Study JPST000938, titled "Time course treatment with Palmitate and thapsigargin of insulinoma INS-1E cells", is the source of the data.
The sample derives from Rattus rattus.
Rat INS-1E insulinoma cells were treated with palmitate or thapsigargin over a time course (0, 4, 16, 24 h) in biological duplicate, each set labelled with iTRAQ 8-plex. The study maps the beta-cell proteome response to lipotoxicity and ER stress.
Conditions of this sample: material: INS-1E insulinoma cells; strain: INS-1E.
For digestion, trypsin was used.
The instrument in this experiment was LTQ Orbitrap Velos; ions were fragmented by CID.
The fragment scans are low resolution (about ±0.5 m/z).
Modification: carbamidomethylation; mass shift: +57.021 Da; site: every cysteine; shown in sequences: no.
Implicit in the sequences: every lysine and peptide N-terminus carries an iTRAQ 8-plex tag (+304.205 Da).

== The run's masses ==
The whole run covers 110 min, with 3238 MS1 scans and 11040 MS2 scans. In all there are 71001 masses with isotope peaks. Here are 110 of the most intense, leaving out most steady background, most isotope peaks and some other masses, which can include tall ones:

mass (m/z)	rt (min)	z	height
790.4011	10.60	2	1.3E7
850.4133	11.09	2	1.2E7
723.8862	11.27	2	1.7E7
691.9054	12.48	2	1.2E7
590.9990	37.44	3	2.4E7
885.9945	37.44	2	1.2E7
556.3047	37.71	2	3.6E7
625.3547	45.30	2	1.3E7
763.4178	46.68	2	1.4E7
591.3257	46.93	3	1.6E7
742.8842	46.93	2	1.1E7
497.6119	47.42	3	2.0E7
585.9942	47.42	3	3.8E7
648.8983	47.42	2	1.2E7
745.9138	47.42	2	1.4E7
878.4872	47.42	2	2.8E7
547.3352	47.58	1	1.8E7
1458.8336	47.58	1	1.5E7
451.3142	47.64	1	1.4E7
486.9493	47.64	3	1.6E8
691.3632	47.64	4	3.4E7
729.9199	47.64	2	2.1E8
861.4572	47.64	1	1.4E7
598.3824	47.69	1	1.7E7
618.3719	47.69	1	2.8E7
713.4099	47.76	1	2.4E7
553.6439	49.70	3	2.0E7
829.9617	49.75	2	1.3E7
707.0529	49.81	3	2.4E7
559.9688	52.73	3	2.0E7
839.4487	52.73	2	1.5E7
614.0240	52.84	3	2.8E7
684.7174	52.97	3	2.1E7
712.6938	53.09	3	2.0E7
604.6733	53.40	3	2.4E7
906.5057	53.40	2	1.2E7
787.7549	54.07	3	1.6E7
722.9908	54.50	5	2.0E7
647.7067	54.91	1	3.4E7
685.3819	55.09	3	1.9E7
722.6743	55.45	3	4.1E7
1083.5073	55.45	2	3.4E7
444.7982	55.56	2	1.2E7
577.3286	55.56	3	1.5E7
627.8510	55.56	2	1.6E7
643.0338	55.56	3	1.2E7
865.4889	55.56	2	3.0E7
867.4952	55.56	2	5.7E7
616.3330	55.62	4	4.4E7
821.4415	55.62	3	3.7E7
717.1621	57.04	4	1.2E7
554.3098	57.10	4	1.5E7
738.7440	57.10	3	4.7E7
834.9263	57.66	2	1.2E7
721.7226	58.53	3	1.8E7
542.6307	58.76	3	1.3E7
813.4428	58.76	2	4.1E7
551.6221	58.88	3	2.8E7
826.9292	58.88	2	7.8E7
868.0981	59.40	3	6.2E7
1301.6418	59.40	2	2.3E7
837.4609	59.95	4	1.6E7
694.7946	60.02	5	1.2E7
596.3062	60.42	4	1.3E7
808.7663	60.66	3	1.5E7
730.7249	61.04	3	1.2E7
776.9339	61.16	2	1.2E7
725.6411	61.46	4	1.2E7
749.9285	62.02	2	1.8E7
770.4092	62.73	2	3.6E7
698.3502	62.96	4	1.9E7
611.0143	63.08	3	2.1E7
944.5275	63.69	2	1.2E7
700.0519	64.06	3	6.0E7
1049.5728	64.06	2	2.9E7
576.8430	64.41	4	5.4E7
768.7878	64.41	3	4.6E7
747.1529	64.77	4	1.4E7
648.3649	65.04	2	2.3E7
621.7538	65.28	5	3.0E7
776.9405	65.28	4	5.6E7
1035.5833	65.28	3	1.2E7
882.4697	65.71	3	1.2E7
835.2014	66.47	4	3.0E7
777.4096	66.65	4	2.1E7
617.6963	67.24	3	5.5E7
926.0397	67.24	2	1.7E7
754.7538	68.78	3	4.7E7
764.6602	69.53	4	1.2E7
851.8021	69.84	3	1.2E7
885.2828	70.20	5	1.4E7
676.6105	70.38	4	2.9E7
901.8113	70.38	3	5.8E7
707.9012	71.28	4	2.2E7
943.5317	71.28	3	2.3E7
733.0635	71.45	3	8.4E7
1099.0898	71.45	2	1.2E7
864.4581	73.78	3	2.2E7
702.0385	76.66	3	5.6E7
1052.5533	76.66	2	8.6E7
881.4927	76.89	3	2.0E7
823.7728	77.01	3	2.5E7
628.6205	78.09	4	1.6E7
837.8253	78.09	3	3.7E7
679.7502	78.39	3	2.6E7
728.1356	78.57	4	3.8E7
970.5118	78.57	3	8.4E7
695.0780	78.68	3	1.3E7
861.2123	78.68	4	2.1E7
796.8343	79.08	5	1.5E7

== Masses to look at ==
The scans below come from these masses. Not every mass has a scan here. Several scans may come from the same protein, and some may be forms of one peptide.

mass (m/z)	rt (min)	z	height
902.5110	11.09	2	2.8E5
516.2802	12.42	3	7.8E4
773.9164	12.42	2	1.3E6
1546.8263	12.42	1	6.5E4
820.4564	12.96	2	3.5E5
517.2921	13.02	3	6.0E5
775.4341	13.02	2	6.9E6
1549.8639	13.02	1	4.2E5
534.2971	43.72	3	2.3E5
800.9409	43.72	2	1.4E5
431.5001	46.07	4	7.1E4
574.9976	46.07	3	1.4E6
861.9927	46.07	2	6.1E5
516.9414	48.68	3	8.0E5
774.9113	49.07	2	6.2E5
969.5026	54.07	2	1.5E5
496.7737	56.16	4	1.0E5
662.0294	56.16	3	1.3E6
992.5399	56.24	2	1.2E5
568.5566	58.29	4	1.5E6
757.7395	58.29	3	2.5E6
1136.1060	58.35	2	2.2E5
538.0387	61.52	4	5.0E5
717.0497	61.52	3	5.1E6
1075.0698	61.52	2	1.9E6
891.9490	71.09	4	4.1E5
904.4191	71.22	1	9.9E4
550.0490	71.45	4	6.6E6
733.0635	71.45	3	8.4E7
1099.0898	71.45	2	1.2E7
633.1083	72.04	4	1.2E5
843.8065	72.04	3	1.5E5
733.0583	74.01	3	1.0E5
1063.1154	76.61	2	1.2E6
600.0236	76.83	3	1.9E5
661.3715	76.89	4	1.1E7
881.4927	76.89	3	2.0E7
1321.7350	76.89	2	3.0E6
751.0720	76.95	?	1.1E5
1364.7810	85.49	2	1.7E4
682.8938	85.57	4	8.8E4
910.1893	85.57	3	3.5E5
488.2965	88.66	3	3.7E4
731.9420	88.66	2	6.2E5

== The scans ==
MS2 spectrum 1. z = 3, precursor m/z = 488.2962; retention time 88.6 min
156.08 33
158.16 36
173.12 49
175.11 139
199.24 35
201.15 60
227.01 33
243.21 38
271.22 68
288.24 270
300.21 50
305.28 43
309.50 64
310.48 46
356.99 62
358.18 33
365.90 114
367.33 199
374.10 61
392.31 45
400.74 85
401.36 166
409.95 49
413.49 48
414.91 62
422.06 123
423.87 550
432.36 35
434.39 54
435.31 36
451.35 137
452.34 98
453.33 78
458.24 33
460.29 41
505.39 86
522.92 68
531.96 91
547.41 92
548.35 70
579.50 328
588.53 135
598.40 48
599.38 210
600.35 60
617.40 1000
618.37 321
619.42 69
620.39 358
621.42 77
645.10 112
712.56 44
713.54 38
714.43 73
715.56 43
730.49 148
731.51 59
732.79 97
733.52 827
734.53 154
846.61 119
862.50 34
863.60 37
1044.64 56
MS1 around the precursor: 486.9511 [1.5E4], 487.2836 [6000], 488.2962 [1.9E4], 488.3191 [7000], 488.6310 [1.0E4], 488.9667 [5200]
Ranked matches:
- SLDLIESLLR (confidence 0.99)
Fragment annotation: [(617.40, "y5"), (733.52, "b4"), (423.87, "b5^2"), (620.39, "b3"), (579.50, "b8-H2O^2"), (618.37, "y5 13C"), (288.24, "y2"), (599.38, "y5-H2O"), (367.33, "b4^2"), (401.36, "y3"), (734.53, "b4 13C"), (730.49, "y6"), (175.11, "y1"), (588.53, "b8^2"), (846.61, "b5"), (365.90, "y6^2"), (645.10, "b9^2"), (531.96, "b7^2"), (505.39, "b2"), (621.42, "b3 13C"), (271.22, "y2-NH3"), (201.15, "y3^2"), (731.51, "y6 13C"), (1044.64, "b7-H2O"), (392.31, "b1"), (158.16, "y1-NH3")]

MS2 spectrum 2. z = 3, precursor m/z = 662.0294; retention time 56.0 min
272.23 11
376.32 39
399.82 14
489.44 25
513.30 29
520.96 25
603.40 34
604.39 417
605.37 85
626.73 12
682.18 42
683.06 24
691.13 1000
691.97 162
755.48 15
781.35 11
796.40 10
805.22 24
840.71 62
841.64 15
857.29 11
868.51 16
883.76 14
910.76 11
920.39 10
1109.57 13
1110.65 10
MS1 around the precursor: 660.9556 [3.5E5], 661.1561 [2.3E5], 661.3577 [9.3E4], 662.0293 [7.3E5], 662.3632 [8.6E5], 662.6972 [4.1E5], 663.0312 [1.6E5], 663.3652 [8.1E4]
Ranked matches:
- ALDPGGELEREQLPR (confidence 0.99)
Fragment annotation: [(691.13, "y12^2"), (604.39, "b3"), (605.37, "b3 13C"), (376.32, "b1"), (513.30, "y4"), (489.44, "b2"), (805.22, "y14^2"), (272.23, "y2")]

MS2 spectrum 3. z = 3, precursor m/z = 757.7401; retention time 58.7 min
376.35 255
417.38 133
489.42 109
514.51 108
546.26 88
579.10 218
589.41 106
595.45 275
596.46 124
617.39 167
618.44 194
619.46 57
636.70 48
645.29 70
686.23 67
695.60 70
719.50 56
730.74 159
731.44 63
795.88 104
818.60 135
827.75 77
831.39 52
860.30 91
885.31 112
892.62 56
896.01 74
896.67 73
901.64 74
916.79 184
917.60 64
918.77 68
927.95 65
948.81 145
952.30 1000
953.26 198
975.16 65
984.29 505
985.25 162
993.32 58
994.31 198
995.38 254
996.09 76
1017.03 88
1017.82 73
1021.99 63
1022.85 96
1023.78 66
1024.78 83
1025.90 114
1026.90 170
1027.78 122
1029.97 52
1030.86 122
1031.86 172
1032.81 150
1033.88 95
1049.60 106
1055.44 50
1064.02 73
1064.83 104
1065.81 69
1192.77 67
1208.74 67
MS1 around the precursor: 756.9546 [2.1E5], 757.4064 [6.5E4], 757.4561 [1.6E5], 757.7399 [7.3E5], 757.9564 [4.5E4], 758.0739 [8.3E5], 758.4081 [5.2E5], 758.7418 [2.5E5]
Ranked matches:
- ALEEAM[Oxidation]EQKAELER (confidence 0.99)
Fragment annotation: [(984.29, "b12^2"), (376.35, "b1"), (618.44, "b3"), (617.39, "y5"), (948.81, "y13^2"), (818.60, "b5 or y11-H2O^2"), (417.38, "y3"), (489.42, "b2"), (589.41, "y7^2"), (546.26, "y4 or y11-H2O^3"), (827.75, "y11^2"), (619.46, "b3 13C")]

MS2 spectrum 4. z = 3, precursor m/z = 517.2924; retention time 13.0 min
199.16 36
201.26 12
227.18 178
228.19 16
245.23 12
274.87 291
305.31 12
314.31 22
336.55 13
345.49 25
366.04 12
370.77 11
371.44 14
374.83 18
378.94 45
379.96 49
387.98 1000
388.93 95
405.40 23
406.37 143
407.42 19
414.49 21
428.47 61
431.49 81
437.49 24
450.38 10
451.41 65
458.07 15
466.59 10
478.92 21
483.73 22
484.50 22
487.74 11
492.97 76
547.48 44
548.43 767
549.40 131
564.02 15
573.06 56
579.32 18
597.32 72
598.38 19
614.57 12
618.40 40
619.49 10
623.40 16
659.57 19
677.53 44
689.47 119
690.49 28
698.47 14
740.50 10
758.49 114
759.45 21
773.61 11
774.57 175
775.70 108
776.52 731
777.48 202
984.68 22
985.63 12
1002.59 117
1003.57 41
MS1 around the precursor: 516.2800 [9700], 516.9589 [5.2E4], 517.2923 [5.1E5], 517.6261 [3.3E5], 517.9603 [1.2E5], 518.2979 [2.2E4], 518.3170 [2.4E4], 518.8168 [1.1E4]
Ranked matches:
- TPDASPEPK (confidence 0.99)
Fragment annotation: [(387.98, "y4^2"), (548.43, "y2"), (776.52, "b5"), (274.87, "y2^2"), (777.48, "b5 13C"), (774.57, "y4"), (406.37, "b1"), (549.40, "y2 13C"), (689.47, "b4"), (1002.59, "b7"), (758.49, "b5-H2O"), (775.70, "y4 13C"), (431.49, "y5^2"), (492.97, "b7-H2O^2"), (451.41, "y1"), (428.47, "b6-H2O^2"), (573.06, "y8^2"), (378.94, "y4-H2O^2"), (677.53, "y3"), (1003.57, "b7 13C"), (618.40, "b3"), (690.49, "b4 13C"), (345.49, "b4^2"), (437.49, "b6^2"), (984.68, "b7-H2O"), (759.45, "b5-H2O 13C"), (407.42, "b1 13C"), (985.63, "b7-H2O 13C"), (619.49, "b3 13C")]

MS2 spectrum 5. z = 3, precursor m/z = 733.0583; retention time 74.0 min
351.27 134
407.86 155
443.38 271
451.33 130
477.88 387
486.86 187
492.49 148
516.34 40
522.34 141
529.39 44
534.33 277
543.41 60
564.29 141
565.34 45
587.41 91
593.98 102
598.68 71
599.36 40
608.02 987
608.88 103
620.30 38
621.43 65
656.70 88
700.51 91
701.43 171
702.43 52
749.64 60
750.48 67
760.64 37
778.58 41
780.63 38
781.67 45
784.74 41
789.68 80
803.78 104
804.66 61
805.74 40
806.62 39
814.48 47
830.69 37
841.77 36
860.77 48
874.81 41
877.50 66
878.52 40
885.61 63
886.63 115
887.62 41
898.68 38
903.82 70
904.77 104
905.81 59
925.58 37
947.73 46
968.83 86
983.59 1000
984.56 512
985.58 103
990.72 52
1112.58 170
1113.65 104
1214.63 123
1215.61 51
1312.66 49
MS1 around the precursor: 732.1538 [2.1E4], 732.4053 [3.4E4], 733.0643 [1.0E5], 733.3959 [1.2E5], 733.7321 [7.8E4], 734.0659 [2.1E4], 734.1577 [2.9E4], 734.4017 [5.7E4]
Ranked matches:
- GSDHLASLEPGELAELVR (confidence 0.99)
Fragment annotation: [(983.59, "y9"), (608.02, "b9^2"), (984.56, "y9 13C"), (477.88, "b7-H2O^2"), (443.38, "b6^2"), (486.86, "b7^2"), (701.43, "b4"), (1112.58, "y10"), (407.86, "b5^2"), (492.49, "y9^2"), (564.29, "b3"), (1214.63, "b9"), (886.63, "y8"), (1113.65, "y10 13C"), (587.41, "y5"), (700.51, "y6"), (656.70, "b10^2 or y12^2"), (885.61, "b6"), (543.41, "b8^2"), (702.43, "b4 13C"), (1215.61, "b9 13C"), (1312.66, "y12"), (814.48, "b5"), (565.34, "b3 13C"), (887.62, "y8 13C"), (516.34, "y4")]

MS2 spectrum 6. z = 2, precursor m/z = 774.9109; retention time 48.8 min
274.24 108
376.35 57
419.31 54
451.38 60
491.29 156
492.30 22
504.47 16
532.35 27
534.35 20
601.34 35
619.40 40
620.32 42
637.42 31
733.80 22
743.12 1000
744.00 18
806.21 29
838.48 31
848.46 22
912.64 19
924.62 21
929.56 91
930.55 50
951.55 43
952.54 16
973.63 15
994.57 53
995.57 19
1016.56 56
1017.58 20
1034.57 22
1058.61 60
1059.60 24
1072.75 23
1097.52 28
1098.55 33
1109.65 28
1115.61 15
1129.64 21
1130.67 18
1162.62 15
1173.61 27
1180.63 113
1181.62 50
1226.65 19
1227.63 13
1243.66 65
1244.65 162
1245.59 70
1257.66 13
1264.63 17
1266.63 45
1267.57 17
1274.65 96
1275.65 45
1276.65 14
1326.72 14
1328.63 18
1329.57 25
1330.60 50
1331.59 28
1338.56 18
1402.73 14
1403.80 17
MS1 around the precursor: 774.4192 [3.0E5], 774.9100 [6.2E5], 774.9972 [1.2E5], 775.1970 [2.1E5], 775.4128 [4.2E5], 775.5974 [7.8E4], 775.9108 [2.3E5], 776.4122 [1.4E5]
Ranked matches:
- ADEW[Dioxidation]LM[Oxidation]K (confidence 0.40)
Fragment annotation: [(491.29, "b2"), (929.56, "y4"), (1058.61, "y5"), (451.38, "y1"), (376.35, "b1"), (930.55, "y4 13C"), (951.55, "b5"), (620.32, "b3"), (1098.55, "b6"), (838.48, "b4"), (1173.61, "y6"), (1059.60, "y5 13C"), (492.30, "b2 13C"), (952.54, "b5 13C")]

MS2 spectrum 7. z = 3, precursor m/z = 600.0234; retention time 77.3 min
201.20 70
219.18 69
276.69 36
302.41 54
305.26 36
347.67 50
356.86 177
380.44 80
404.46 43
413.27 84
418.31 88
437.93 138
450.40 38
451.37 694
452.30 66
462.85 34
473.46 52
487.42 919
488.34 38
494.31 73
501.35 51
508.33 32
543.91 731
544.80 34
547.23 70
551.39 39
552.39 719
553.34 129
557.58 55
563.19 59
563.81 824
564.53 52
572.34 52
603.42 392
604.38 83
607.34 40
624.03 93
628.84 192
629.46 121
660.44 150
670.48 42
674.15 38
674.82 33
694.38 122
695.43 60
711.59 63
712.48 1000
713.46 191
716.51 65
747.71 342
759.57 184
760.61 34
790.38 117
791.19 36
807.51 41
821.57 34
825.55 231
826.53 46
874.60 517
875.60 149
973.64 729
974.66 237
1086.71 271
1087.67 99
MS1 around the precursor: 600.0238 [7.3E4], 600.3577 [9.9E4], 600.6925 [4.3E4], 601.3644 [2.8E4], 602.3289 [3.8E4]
Ranked matches:
- IELVDVLCTK (confidence 0.99)
Fragment annotation: [(712.48, "y3"), (487.42, "b6^2"), (543.91, "b7^2"), (973.64, "b6"), (552.39, "y2"), (451.37, "y1"), (874.60, "b5"), (1086.71, "b7"), (974.66, "b6 13C"), (825.55, "y4"), (713.46, "y3 13C"), (759.57, "b4"), (356.86, "y3^2"), (660.44, "b3"), (875.60, "b5 13C"), (437.93, "b5^2"), (553.34, "y2 13C"), (694.38, "y3-H2O"), (1087.67, "b7 13C"), (624.03, "b8^2"), (418.31, "b1"), (413.27, "y4^2"), (452.30, "y1 13C"), (826.53, "y4 13C"), (807.51, "y4-H2O"), (276.69, "y2^2"), (760.61, "b4 13C"), (462.85, "y5^2")]

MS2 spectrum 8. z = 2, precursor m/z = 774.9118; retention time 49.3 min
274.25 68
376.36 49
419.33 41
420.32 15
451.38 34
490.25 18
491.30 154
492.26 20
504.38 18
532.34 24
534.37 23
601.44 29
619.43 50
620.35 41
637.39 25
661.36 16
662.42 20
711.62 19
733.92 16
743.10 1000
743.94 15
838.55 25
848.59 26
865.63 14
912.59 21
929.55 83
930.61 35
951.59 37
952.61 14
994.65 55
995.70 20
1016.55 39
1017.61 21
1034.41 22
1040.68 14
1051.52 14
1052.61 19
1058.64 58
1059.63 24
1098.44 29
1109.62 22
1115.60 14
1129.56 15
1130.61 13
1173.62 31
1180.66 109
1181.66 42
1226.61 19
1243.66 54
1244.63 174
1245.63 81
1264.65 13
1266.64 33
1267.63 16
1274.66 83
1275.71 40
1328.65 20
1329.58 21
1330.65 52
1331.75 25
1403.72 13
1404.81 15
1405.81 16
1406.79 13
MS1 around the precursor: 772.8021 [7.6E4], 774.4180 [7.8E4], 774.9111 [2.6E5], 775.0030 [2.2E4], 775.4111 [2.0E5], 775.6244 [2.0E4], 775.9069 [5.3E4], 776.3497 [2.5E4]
Ranked matches:
- ADEW[Dioxidation]LM[Oxidation]K (confidence 0.40)
Fragment annotation: [(491.30, "b2"), (929.55, "y4"), (1058.64, "y5"), (376.36, "b1"), (620.35, "b3"), (951.59, "b5"), (930.61, "y4 13C"), (451.38, "y1"), (1173.62, "y6"), (1098.44, "b6"), (838.55, "b4"), (1059.63, "y5 13C"), (912.59, "y4-NH3"), (492.26, "b2 13C"), (952.61, "b5 13C")]

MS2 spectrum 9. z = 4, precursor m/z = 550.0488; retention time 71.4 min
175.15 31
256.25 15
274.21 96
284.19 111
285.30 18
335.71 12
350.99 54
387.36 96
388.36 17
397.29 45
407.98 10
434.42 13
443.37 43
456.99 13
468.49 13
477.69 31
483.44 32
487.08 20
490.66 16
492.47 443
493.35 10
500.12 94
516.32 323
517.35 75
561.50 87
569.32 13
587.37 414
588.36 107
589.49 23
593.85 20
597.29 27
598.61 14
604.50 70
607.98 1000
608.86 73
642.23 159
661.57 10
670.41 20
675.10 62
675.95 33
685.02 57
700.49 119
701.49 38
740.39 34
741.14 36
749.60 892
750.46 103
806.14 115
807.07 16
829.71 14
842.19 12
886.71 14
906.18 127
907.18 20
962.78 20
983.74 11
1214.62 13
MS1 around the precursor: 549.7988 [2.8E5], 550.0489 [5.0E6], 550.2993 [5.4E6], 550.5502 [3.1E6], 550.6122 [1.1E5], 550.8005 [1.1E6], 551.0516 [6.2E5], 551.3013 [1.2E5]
Same neutral mass as scan 5, at another charge, but 3 min earlier. Shared peaks include that scan's b6^2, b7^2, b9, b9^2, y4, y5, y6 and y9^2.
Ranked matches:
- GSDHLASLEPGELAELVR (confidence 0.99)
Fragment annotation: [(607.98, "b9^2"), (749.60, "b12^2"), (492.47, "y9^2"), (587.37, "y5"), (516.32, "y4"), (906.18, "b15^2"), (700.49, "y6"), (806.14, "b13^2"), (588.36, "y5 13C"), (274.21, "y2"), (387.36, "y3"), (517.35, "y4 13C"), (604.50, "y11-H2O^2"), (685.02, "b11^2"), (443.37, "b6^2"), (483.44, "y9-H2O^2"), (175.15, "y1"), (487.08, "b7^2"), (388.36, "y3 13C"), (1214.62, "b9")]

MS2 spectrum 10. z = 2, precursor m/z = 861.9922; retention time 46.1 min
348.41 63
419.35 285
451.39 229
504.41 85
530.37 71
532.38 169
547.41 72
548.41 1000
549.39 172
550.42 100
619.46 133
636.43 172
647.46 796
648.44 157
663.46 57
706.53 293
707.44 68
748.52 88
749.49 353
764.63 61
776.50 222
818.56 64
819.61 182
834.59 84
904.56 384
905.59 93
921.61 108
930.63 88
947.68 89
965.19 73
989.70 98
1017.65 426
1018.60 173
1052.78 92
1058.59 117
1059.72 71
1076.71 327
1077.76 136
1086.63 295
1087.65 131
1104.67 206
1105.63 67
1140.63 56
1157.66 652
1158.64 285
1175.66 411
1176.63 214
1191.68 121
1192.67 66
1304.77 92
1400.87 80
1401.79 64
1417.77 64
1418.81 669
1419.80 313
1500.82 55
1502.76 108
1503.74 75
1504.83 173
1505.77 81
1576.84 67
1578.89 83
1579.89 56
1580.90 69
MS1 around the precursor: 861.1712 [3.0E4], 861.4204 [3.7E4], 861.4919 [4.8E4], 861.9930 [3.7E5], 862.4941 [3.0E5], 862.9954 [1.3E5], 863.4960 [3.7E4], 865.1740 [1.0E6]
Ranked matches:
- NLDEQLSAPK (confidence 0.99)
Fragment annotation: [(548.41, "y2"), (647.46, "b3"), (1157.66, "b8-H2O"), (1017.65, "b6"), (1175.66, "b8"), (904.56, "b5"), (1076.71, "y7"), (1086.63, "b7-H2O"), (706.53, "y4"), (419.35, "b1"), (451.39, "y1"), (776.50, "b4"), (1176.63, "b8 13C"), (1104.67, "b7"), (819.61, "y5"), (1018.60, "b6 13C"), (549.39, "y2 13C"), (532.38, "b2"), (648.44, "b3 13C"), (1077.76, "y7 13C"), (619.46, "y3 or a3"), (1191.68, "y8"), (905.59, "b5 13C"), (1304.77, "y9"), (947.68, "y6"), (748.52, "a4"), (930.63, "y6-NH3"), (504.41, "a2"), (707.44, "y4 13C"), (1105.63, "b7 13C"), (1192.67, "y8 13C")]

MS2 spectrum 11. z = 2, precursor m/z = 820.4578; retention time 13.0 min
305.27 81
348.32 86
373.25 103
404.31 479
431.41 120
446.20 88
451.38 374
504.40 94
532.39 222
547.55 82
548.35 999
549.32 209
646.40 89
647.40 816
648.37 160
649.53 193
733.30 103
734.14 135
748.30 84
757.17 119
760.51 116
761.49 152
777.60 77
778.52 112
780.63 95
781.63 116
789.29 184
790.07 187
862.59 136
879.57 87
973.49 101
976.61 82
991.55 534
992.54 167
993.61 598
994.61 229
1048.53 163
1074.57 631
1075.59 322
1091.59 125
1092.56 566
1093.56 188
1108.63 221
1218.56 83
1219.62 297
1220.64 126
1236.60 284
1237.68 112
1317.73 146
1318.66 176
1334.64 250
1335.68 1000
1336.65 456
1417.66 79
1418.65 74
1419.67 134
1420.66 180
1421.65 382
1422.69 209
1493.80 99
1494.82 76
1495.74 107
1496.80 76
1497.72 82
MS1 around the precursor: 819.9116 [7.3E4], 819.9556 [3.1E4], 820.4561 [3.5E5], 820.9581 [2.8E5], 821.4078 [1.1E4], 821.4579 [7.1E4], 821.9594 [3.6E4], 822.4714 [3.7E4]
Ranked matches:
- VQDNTETPK (confidence 0.99)
Fragment annotation: [(548.35, "y2"), (647.40, "b3"), (1074.57, "b7-H2O"), (993.61, "y6"), (1092.56, "b7"), (991.55, "b6"), (404.31, "b1"), (451.38, "y1"), (1075.59, "b7-H2O 13C"), (1219.62, "y8-NH3"), (1236.60, "y8"), (994.61, "y6 13C"), (532.39, "b2"), (1108.63, "y7"), (549.32, "y2 13C"), (649.53, "y3"), (1093.56, "b7 13C"), (992.54, "b6 13C"), (648.37, "b3 13C"), (761.49, "b4"), (862.59, "b5"), (1220.64, "y8-NH3 13C"), (1091.59, "y7-NH3"), (760.51, "y4-H2O"), (778.52, "y4"), (1237.68, "y8 13C"), (973.49, "b6-H2O"), (504.40, "a2"), (879.57, "y5"), (976.61, "y6-NH3")]

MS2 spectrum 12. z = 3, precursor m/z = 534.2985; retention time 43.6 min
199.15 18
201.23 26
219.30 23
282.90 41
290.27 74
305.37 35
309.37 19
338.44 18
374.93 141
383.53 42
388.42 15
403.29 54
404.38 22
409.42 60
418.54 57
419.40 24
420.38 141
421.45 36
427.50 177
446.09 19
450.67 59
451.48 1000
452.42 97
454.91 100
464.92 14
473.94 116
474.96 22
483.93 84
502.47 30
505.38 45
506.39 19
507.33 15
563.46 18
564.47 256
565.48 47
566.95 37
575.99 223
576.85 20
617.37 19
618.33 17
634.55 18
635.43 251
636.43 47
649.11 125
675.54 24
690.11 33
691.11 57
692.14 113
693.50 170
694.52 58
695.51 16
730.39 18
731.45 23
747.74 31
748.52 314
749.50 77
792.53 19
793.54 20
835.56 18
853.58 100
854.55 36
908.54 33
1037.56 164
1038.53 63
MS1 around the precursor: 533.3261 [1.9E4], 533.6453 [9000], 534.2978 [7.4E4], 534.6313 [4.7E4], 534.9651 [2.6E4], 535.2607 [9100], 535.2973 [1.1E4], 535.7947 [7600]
Ranked matches:
- DSQICELK (confidence 0.99)
Fragment annotation: [(451.48, "y1"), (748.52, "b4"), (564.47, "y2"), (635.43, "b3"), (575.99, "b7^2"), (427.50, "y4^2"), (693.50, "y3"), (1037.56, "b6"), (420.38, "b1"), (374.93, "b4^2"), (853.58, "y4"), (454.91, "b5^2"), (452.42, "y1 13C"), (483.93, "y5^2"), (749.50, "b4 13C"), (1038.53, "b6 13C"), (694.52, "y3 13C"), (565.48, "y2 13C"), (636.43, "b3 13C"), (282.90, "y2^2"), (566.95, "b7-H2O^2"), (421.45, "b1 13C"), (854.55, "y4 13C"), (908.54, "b5"), (675.54, "y3-H2O"), (731.45, "b4-NH3")]

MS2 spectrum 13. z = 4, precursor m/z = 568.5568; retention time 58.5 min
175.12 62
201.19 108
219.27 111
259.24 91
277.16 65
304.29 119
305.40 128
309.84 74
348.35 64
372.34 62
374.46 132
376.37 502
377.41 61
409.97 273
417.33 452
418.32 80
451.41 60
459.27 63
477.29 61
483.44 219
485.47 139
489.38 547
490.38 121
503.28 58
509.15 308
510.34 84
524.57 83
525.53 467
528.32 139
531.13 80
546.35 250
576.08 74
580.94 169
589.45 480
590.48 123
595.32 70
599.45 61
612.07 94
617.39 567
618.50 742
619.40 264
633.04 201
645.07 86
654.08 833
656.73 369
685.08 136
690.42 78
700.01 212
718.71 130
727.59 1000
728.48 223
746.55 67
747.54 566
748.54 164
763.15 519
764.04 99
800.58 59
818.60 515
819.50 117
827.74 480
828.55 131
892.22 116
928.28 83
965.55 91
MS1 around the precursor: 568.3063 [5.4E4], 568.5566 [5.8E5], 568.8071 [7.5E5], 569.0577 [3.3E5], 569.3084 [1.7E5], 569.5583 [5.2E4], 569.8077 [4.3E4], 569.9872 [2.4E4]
The same neutral mass as scan 3, in a different charge state and at about the same time. Shared peaks include scan 3's b1, b2, b3, y3, y5, y7^2 and y11^2.
Ranked matches:
- ALEEAM[Oxidation]EQKAELER (confidence 0.99)
Fragment annotation: [(727.59, "y9^2"), (654.08, "y8^2"), (618.50, "b3"), (617.39, "y5"), (747.54, "b4"), (489.38, "b2"), (763.15, "y10^2"), (818.60, "b5"), (376.37, "b1"), (589.45, "y7^2"), (827.74, "y11^2"), (525.53, "y6^2"), (417.33, "y3"), (509.15, "y10^3"), (619.40, "b3 13C"), (546.35, "y4"), (633.04, "y13^3"), (748.54, "b4 13C"), (485.47, "y9^3"), (528.32, "y4-H2O"), (374.46, "b4^2"), (490.38, "b2 13C"), (304.29, "y2"), (819.50, "b5 13C"), (892.22, "y12^2"), (612.07, "b8^2"), (965.55, "b6"), (645.07, "y8-H2O^2"), (928.28, "b11^2"), (418.32, "y3 13C"), (595.32, "y12^3"), (348.35, "a1"), (175.12, "y1"), (377.41, "b1 13C"), (599.45, "y5-H2O"), (800.58, "b5-H2O")]

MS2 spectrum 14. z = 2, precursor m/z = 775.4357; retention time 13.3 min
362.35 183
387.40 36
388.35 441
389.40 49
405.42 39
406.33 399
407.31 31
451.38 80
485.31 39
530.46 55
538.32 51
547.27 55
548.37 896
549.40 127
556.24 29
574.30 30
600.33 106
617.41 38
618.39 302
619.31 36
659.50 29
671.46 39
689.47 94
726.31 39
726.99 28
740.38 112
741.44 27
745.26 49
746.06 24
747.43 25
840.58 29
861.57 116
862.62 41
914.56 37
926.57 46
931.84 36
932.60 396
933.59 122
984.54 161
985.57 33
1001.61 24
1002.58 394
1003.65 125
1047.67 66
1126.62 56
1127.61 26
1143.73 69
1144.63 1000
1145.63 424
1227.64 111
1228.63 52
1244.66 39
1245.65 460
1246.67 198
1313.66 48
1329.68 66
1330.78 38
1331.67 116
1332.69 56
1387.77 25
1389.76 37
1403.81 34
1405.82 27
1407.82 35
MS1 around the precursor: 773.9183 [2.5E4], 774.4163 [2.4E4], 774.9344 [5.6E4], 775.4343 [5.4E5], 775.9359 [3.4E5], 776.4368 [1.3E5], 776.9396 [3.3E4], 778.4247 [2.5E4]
The same neutral mass as scan 4, at another charge and at about the same time. Shared peaks include that scan's b1, b3, b4, b7, y1 and y2.
Ranked matches:
- TPDASPEPK (confidence 0.98)
Fragment annotation: [(1144.63, "y8"), (548.37, "y2"), (1145.63, "y8 13C"), (406.33, "b1"), (932.60, "y6"), (1002.58, "b7"), (618.39, "b3"), (984.54, "b7-H2O"), (549.40, "y2 13C"), (1003.65, "b7 13C"), (933.59, "y6 13C"), (861.57, "y5"), (600.33, "b3-H2O"), (689.47, "b4"), (451.38, "y1"), (1047.67, "y7"), (1126.62, "y8-H2O"), (530.46, "y2-H2O"), (862.62, "y5 13C"), (485.31, "b2-H2O"), (671.46, "b4-H2O"), (914.56, "y6-H2O"), (619.31, "b3 13C"), (985.57, "b7-H2O 13C"), (407.31, "b1 13C"), (659.50, "y3-H2O")]

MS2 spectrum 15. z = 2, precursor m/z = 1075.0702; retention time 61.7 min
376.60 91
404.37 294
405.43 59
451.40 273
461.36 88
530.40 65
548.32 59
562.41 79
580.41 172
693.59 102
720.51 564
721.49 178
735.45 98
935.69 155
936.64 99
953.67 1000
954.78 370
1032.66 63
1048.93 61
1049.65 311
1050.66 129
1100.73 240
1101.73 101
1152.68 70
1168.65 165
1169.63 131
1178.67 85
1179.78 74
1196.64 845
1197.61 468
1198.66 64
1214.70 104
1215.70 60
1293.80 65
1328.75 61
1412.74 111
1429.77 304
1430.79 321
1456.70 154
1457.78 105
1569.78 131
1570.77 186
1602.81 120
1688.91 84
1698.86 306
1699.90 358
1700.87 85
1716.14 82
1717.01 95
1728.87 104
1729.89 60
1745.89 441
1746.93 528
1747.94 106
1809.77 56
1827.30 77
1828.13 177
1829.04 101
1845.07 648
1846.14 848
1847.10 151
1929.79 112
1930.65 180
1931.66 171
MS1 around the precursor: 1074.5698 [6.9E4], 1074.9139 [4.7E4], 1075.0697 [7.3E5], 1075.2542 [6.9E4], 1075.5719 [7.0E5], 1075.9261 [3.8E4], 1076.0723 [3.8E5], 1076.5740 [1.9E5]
Ranked matches:
- VGSGDTNNFPYLEK (confidence 0.99)
Fragment annotation: [(953.67, "y5"), (1196.64, "b9"), (720.51, "b5"), (1746.93, "y13 13C"), (1197.61, "b9 13C"), (1745.89, "y13"), (954.78, "y5 13C"), (1699.90, "b13 13C"), (1430.79, "y9 13C"), (1049.65, "b8"), (1698.86, "b13"), (1429.77, "y9"), (404.37, "b1"), (451.40, "y1"), (1100.73, "y6"), (721.49, "b5 13C"), (580.41, "y2"), (1168.65, "a9"), (935.69, "b7 or y5-H2O"), (1456.70, "b11"), (1569.78, "b12"), (1050.66, "b8 13C"), (1412.74, "y9-NH3"), (1457.78, "b11 13C"), (1214.70, "y7"), (1728.87, "y13-NH3"), (693.59, "y3"), (1101.73, "y6 13C"), (461.36, "b2"), (1178.67, "b9-H2O"), (1688.91, "y12"), (562.41, "y2-H2O"), (530.40, "b3-H2O"), (1293.80, "b10"), (1032.66, "b8-NH3"), (1328.75, "y8"), (1215.70, "y7 13C"), (1729.89, "y13-NH3 13C"), (405.43, "b1 13C"), (548.32, "b3")]

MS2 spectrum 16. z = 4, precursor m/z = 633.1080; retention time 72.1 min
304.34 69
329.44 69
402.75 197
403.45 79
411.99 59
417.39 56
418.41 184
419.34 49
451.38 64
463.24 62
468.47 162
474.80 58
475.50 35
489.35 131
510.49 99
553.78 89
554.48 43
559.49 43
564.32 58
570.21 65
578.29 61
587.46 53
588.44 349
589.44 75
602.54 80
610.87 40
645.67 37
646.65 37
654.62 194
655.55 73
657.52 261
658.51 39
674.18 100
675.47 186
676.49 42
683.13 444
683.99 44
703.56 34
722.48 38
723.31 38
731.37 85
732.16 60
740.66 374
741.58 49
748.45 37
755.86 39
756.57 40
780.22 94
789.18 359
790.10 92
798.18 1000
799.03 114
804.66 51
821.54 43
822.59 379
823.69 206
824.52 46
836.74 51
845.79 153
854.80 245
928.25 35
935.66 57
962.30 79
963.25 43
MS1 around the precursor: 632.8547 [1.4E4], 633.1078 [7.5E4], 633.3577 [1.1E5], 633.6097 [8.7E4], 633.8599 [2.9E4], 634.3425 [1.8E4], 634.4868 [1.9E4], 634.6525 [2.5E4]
Ranked matches:
- IAVSFLDDGSNSADLIRK (confidence 0.99)
Fragment annotation: [(798.18, "y12^2"), (683.13, "y10^2"), (822.59, "b5"), (740.66, "y11^2"), (789.18, "y12-H2O^2"), (588.44, "b3"), (657.52, "b4-H2O"), (854.80, "y13^2"), (823.69, "b5 13C"), (654.62, "y9^2"), (675.47, "b4"), (418.41, "b1"), (468.47, "b6^2"), (489.35, "b2"), (510.49, "y6^2"), (553.78, "y7^2"), (451.38, "y1"), (935.66, "b6"), (419.34, "b1 13C"), (676.49, "b4 13C"), (658.51, "b4-H2O 13C")]

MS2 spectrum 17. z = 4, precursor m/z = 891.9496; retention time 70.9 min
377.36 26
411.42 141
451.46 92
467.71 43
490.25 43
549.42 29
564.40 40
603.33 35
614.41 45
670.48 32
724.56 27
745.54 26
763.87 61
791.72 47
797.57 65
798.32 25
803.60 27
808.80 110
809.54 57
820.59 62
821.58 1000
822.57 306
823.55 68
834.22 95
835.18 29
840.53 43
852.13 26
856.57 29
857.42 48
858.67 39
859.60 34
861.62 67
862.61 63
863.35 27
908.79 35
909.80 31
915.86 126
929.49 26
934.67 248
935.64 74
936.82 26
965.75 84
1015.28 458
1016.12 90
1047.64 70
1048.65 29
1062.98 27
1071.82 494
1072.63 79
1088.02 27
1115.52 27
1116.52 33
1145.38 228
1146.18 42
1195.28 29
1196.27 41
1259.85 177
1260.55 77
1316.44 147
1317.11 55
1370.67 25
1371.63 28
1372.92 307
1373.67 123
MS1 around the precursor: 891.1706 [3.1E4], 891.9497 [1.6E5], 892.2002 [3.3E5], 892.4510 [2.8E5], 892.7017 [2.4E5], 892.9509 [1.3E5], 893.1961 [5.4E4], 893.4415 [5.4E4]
Ranked matches:
- EFCENLSADCRENVIM[Oxidation]TQILPCIK (confidence 0.99)
Fragment annotation: [(821.58, "y4"), (1071.82, "b15^2"), (1015.28, "b14^2"), (1372.92, "b20^2"), (822.57, "y4 13C"), (934.67, "y5"), (1145.38, "b16^2"), (1259.85, "b18^2 or y8-NH3"), (1316.44, "b19^2"), (411.42, "y4^2"), (451.46, "y1"), (965.75, "b13^2"), (935.64, "y5 13C"), (1047.64, "y6"), (564.40, "y2"), (1048.65, "y6 13C"), (724.56, "y3"), (803.60, "y4-H2O"), (1370.67, "b9")]

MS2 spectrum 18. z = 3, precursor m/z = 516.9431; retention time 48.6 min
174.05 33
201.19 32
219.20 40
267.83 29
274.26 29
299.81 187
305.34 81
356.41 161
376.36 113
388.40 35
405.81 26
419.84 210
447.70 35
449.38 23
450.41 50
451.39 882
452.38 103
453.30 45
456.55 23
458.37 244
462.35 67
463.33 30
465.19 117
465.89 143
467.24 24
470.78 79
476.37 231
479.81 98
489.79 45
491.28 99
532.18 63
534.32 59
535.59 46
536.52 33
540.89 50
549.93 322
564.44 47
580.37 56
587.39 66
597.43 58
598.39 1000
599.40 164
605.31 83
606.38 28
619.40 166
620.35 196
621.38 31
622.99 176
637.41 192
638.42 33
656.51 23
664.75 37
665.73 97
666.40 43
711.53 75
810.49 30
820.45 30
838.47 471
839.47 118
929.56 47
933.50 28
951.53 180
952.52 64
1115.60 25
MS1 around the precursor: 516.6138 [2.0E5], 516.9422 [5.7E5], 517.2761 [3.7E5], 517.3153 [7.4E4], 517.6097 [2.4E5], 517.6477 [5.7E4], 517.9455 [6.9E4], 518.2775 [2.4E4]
Ranked matches:
- ADEW[Dioxidation]LM[Oxidation]K (confidence 0.90)
Fragment annotation: [(598.39, "y2"), (451.39, "y1"), (838.47, "b4"), (549.93, "b6^2"), (476.37, "b5^2"), (419.84, "b4^2"), (620.35, "b3"), (299.81, "y2^2"), (951.53, "b5"), (599.40, "y2 13C"), (356.41, "y3^2"), (839.47, "b4 13C"), (465.19, "y4^2"), (376.36, "b1"), (452.38, "y1 13C"), (491.28, "b2"), (711.53, "y3"), (587.39, "y6^2"), (952.52, "b5 13C"), (580.37, "y2-H2O"), (540.89, "b6-H2O^2"), (929.56, "y4"), (621.38, "b3 13C"), (820.45, "b4-H2O"), (933.50, "b5-H2O"), (467.24, "b5-H2O^2")]

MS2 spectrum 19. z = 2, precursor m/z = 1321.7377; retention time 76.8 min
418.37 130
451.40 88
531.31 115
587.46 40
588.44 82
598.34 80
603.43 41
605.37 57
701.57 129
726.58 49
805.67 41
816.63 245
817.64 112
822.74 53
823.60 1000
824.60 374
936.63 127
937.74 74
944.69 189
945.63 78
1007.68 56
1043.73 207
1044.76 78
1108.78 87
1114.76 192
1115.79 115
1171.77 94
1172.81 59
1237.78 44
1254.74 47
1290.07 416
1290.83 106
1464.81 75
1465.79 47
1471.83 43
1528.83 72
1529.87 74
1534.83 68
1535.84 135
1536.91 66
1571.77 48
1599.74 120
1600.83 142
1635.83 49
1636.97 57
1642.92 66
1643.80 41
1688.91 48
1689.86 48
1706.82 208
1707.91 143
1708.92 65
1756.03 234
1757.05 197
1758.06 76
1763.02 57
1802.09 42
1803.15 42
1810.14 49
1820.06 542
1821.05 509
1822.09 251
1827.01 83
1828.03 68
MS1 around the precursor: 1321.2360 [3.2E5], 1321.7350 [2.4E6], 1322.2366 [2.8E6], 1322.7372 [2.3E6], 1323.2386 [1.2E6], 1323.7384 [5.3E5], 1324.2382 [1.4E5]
Ranked matches:
- IIGLDQVAGM[Oxidation]SETALPGAFK (confidence 0.99)
Fragment annotation: [(823.60, "y5"), (1820.06, "b15"), (1821.05, "b15 13C"), (824.60, "y5 13C"), (816.63, "b5"), (1706.82, "b14"), (1043.73, "b7"), (1114.76, "b8"), (944.69, "b6"), (1707.91, "b14 13C"), (1600.83, "y13 13C"), (418.37, "b1"), (701.57, "b4"), (936.63, "y6"), (1599.74, "y13"), (1115.79, "b8 13C"), (531.31, "b2"), (817.64, "b5 13C"), (1171.77, "b9"), (451.40, "y1"), (1108.78, "y8"), (1827.01, "y15"), (588.44, "b3"), (598.34, "y2"), (1044.76, "b7 13C"), (945.63, "b6 13C"), (1529.87, "y12 13C"), (937.74, "y6 13C"), (1528.83, "y12"), (1534.83, "b12"), (1828.03, "y15 13C"), (1172.81, "b9 13C"), (1636.97, "b13 13C"), (1007.68, "y7"), (726.58, "y4"), (1810.14, "y15-NH3"), (1635.83, "b13"), (1688.91, "b14-H2O"), (1237.78, "y9"), (1471.83, "y11"), (1802.09, "b15-H2O"), (805.67, "y5-H2O")]

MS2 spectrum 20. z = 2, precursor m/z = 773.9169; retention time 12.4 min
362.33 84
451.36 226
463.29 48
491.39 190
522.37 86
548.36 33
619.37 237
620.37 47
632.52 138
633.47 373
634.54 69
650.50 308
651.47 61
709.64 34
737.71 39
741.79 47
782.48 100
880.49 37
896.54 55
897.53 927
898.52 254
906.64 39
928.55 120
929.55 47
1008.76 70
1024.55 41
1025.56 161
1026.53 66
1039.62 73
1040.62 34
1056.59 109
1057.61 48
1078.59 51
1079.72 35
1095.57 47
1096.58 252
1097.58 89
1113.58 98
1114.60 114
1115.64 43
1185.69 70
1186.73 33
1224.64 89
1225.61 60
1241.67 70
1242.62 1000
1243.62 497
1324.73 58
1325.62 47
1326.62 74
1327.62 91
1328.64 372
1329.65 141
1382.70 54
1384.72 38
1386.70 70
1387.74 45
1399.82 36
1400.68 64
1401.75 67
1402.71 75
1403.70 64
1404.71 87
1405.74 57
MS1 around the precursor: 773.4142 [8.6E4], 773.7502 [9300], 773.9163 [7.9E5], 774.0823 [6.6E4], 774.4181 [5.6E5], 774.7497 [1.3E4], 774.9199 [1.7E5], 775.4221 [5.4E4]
Ranked matches:
- GEQYDQAK (confidence 0.99)
Fragment annotation: [(897.53, "b5"), (633.47, "y3-NH3"), (650.50, "y3"), (898.52, "b5 13C"), (1096.58, "b7"), (619.37, "b3"), (451.36, "y1"), (491.39, "b2"), (1025.56, "b6"), (632.52, "y3-H2O"), (928.55, "y5"), (1056.59, "y6"), (782.48, "b4"), (1097.58, "b7 13C"), (522.37, "y2"), (362.33, "b1"), (1039.62, "y6-NH3"), (1185.69, "y7"), (634.54, "y3-NH3 13C"), (1026.53, "b6 13C"), (651.47, "y3 13C"), (1078.59, "b7-H2O"), (1057.61, "y6 13C"), (463.29, "a2"), (620.37, "b3 13C"), (929.55, "y5 13C"), (880.49, "b5-NH3"), (1079.72, "b7-H2O 13C"), (1040.62, "y6-NH3 13C"), (1186.73, "y7 13C")]

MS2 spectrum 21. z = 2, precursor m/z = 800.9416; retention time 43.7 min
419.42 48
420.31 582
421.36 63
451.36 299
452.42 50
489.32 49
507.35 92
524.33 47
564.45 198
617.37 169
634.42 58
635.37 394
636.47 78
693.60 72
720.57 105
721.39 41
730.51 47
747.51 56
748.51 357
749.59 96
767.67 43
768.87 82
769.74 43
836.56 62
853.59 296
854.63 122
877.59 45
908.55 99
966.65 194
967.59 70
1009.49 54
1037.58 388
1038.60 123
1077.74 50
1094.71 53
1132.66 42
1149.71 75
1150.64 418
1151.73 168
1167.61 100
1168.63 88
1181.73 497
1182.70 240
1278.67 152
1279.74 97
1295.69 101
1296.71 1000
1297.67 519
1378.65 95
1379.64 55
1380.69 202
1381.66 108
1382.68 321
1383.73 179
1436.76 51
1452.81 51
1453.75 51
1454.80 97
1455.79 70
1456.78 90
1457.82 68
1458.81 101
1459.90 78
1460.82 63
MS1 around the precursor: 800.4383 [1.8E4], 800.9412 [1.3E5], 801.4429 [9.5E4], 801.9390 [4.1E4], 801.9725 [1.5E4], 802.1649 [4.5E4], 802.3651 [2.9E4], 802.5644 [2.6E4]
Same neutral mass as scan 12, at another charge and at about the same time. Recurring here: scan 12's b3, b4, b5, b6, y1, y2, y3 and y4.
Ranked matches:
- DSQICELK (confidence 0.99)
Fragment annotation: [(420.31, "b1"), (1181.73, "y7"), (1150.64, "b7"), (635.37, "b3"), (1037.58, "b6"), (748.51, "b4"), (451.36, "y1"), (853.59, "y4"), (1182.70, "y7 13C"), (564.45, "y2"), (966.65, "y5"), (617.37, "b3-H2O"), (1151.73, "b7 13C"), (1038.60, "b6 13C"), (854.63, "y4 13C"), (908.55, "b5"), (749.59, "b4 13C"), (507.35, "b2"), (636.47, "b3 13C"), (693.60, "y3"), (967.59, "y5 13C"), (421.36, "b1 13C"), (836.56, "y4-NH3"), (1009.49, "a6"), (1094.71, "y6"), (1077.74, "y6-NH3"), (452.42, "y1 13C"), (489.32, "b2-H2O"), (730.51, "b4-H2O"), (1132.66, "b7-H2O")]

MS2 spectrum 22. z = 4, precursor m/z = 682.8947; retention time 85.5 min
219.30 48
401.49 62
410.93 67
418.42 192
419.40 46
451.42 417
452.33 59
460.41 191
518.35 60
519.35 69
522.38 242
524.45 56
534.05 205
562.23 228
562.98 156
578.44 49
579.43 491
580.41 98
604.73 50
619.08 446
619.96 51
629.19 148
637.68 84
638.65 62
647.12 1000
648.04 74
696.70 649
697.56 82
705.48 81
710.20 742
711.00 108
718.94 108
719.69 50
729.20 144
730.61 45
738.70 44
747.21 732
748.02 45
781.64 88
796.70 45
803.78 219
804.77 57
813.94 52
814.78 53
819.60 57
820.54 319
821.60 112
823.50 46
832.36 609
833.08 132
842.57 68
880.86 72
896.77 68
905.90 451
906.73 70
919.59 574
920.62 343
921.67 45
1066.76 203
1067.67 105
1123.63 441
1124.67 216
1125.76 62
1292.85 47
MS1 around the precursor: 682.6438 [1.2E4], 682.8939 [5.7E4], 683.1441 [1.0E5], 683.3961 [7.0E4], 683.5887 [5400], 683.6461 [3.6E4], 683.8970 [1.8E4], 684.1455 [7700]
Ranked matches:
- LTGEDVFGITVPLITSTTGAK (confidence 0.99)
Fragment annotation: [(647.12, "y10^2"), (710.20, "b11-H2O^2"), (747.21, "y12^2"), (696.70, "y11^2"), (832.36, "y14^2"), (919.59, "b6"), (579.43, "y3"), (905.90, "y15^2"), (619.08, "b9^2"), (1123.63, "b8"), (451.42, "y1"), (920.62, "b6 13C"), (820.54, "b5"), (522.38, "y2"), (803.78, "y13^2"), (1124.67, "b8 13C"), (534.05, "b7^2"), (1066.76, "b7 or b18-H2O^2"), (418.42, "b1"), (460.41, "b6^2"), (821.60, "b5 13C"), (718.94, "b11^2"), (580.41, "y3 13C"), (781.64, "y5"), (705.48, "b4"), (519.35, "b2"), (896.77, "y15-H2O^2"), (452.33, "y1 13C"), (1292.85, "y10"), (419.40, "b1 13C")]

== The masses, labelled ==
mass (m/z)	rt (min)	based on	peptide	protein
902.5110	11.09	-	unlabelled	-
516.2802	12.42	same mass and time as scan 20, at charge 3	GEQYDQAK	Cnot1
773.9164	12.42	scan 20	GEQYDQAK	Cnot1
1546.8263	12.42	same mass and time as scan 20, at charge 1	GEQYDQAK	Cnot1
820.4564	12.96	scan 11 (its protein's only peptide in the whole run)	VQDNTETPK	Chm (rests on one peptide)
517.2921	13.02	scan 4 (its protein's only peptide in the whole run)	TPDASPEPK	Psmd1 (rests on one peptide)
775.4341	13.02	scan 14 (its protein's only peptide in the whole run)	TPDASPEPK	Psmd1 (rests on one peptide)
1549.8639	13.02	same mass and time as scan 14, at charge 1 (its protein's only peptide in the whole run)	TPDASPEPK	Psmd1 (rests on one peptide)
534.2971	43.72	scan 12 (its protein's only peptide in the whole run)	DSQICELK	Manf (or a close relative) (rests on one peptide)
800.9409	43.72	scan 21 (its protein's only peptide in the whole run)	DSQICELK	Manf (or a close relative) (rests on one peptide)
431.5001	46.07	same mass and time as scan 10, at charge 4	NLDEQLSAPK	Cnot1
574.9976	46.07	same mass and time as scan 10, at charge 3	NLDEQLSAPK	Cnot1
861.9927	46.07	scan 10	NLDEQLSAPK	Cnot1
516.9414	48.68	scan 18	ADEW[Dioxidation]LM[Oxidation]K	Myh9 (or a close relative)
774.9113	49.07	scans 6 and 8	ADEW[Dioxidation]LM[Oxidation]K (only a guess)	Myh9 (or a close relative), if the peptide is right
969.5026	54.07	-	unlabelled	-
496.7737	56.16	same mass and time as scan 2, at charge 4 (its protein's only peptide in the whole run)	ALDPGGELEREQLPR	Vma12 (rests on one peptide)
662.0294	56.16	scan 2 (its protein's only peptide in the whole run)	ALDPGGELEREQLPR	Vma12 (rests on one peptide)
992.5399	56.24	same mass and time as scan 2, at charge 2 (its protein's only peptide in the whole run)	ALDPGGELEREQLPR	Vma12 (rests on one peptide)
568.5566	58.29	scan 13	ALEEAM[Oxidation]EQKAELER	Myh9
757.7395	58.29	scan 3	ALEEAM[Oxidation]EQKAELER	Myh9
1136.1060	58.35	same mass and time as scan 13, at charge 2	ALEEAM[Oxidation]EQKAELER	Myh9
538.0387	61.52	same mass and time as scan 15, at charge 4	VGSGDTNNFPYLEK	Nans
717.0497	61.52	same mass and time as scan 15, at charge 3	VGSGDTNNFPYLEK	Nans
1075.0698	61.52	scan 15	VGSGDTNNFPYLEK	Nans
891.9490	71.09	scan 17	EFCENLSADCRENVIM[Oxidation]TQILPCIK	Ppp2r1a
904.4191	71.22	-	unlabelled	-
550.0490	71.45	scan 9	GSDHLASLEPGELAELVR	Nans
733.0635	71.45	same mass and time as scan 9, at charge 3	GSDHLASLEPGELAELVR	Nans
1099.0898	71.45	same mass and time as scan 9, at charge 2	GSDHLASLEPGELAELVR	Nans
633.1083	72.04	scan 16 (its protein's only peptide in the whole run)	IAVSFLDDGSNSADLIRK	Rbm45 (rests on one peptide)
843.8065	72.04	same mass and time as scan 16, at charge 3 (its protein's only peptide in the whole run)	IAVSFLDDGSNSADLIRK	Rbm45 (rests on one peptide)
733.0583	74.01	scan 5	GSDHLASLEPGELAELVR	Nans
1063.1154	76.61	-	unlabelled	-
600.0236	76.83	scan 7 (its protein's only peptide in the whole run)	IELVDVLCTK	Cdhr2 (rests on one peptide)
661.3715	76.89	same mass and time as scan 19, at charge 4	IIGLDQVAGM[Oxidation]SETALPGAFK	Myh9
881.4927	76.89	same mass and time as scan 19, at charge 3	IIGLDQVAGM[Oxidation]SETALPGAFK	Myh9
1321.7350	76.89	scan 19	IIGLDQVAGM[Oxidation]SETALPGAFK	Myh9
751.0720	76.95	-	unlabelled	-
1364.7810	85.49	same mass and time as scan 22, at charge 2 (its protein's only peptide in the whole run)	LTGEDVFGITVPLITSTTGAK	Yars2 (rests on one peptide)
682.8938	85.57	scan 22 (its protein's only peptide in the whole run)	LTGEDVFGITVPLITSTTGAK	Yars2 (rests on one peptide)
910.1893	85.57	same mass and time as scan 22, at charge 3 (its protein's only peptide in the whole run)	LTGEDVFGITVPLITSTTGAK	Yars2 (rests on one peptide)
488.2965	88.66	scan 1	SLDLIESLLR	Cnot1
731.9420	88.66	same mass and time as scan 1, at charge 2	SLDLIESLLR	Cnot1

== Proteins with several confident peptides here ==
- Scans 1, 10 and 20: 3 peptides of CCR4-NOT transcription complex, subunit 1 (Cnot1, G3V7M0, Rattus norvegicus). These scans cover residues 450-459, 549-556 and 1311-1320 of its 2376 residues.
- Scans 3, 13, 18 and 19: 3 peptides of Myosin-9 (Myh9, Q62812, Rattus norvegicus). These scans cover residues 581-587, 618-637 and 1485-1498 of its 1961 residues. 1 of the peptides could also come from a close relative. Scans 6 and 8 may belong here too.
- Scans 5, 9 and 15: 2 peptides of N-acetylneuraminate-9-phosphate synthase (Nans, A0A8I6GKW3, Rattus norvegicus). These scans cover residues 132-145 and 247-264 of its 363 residues.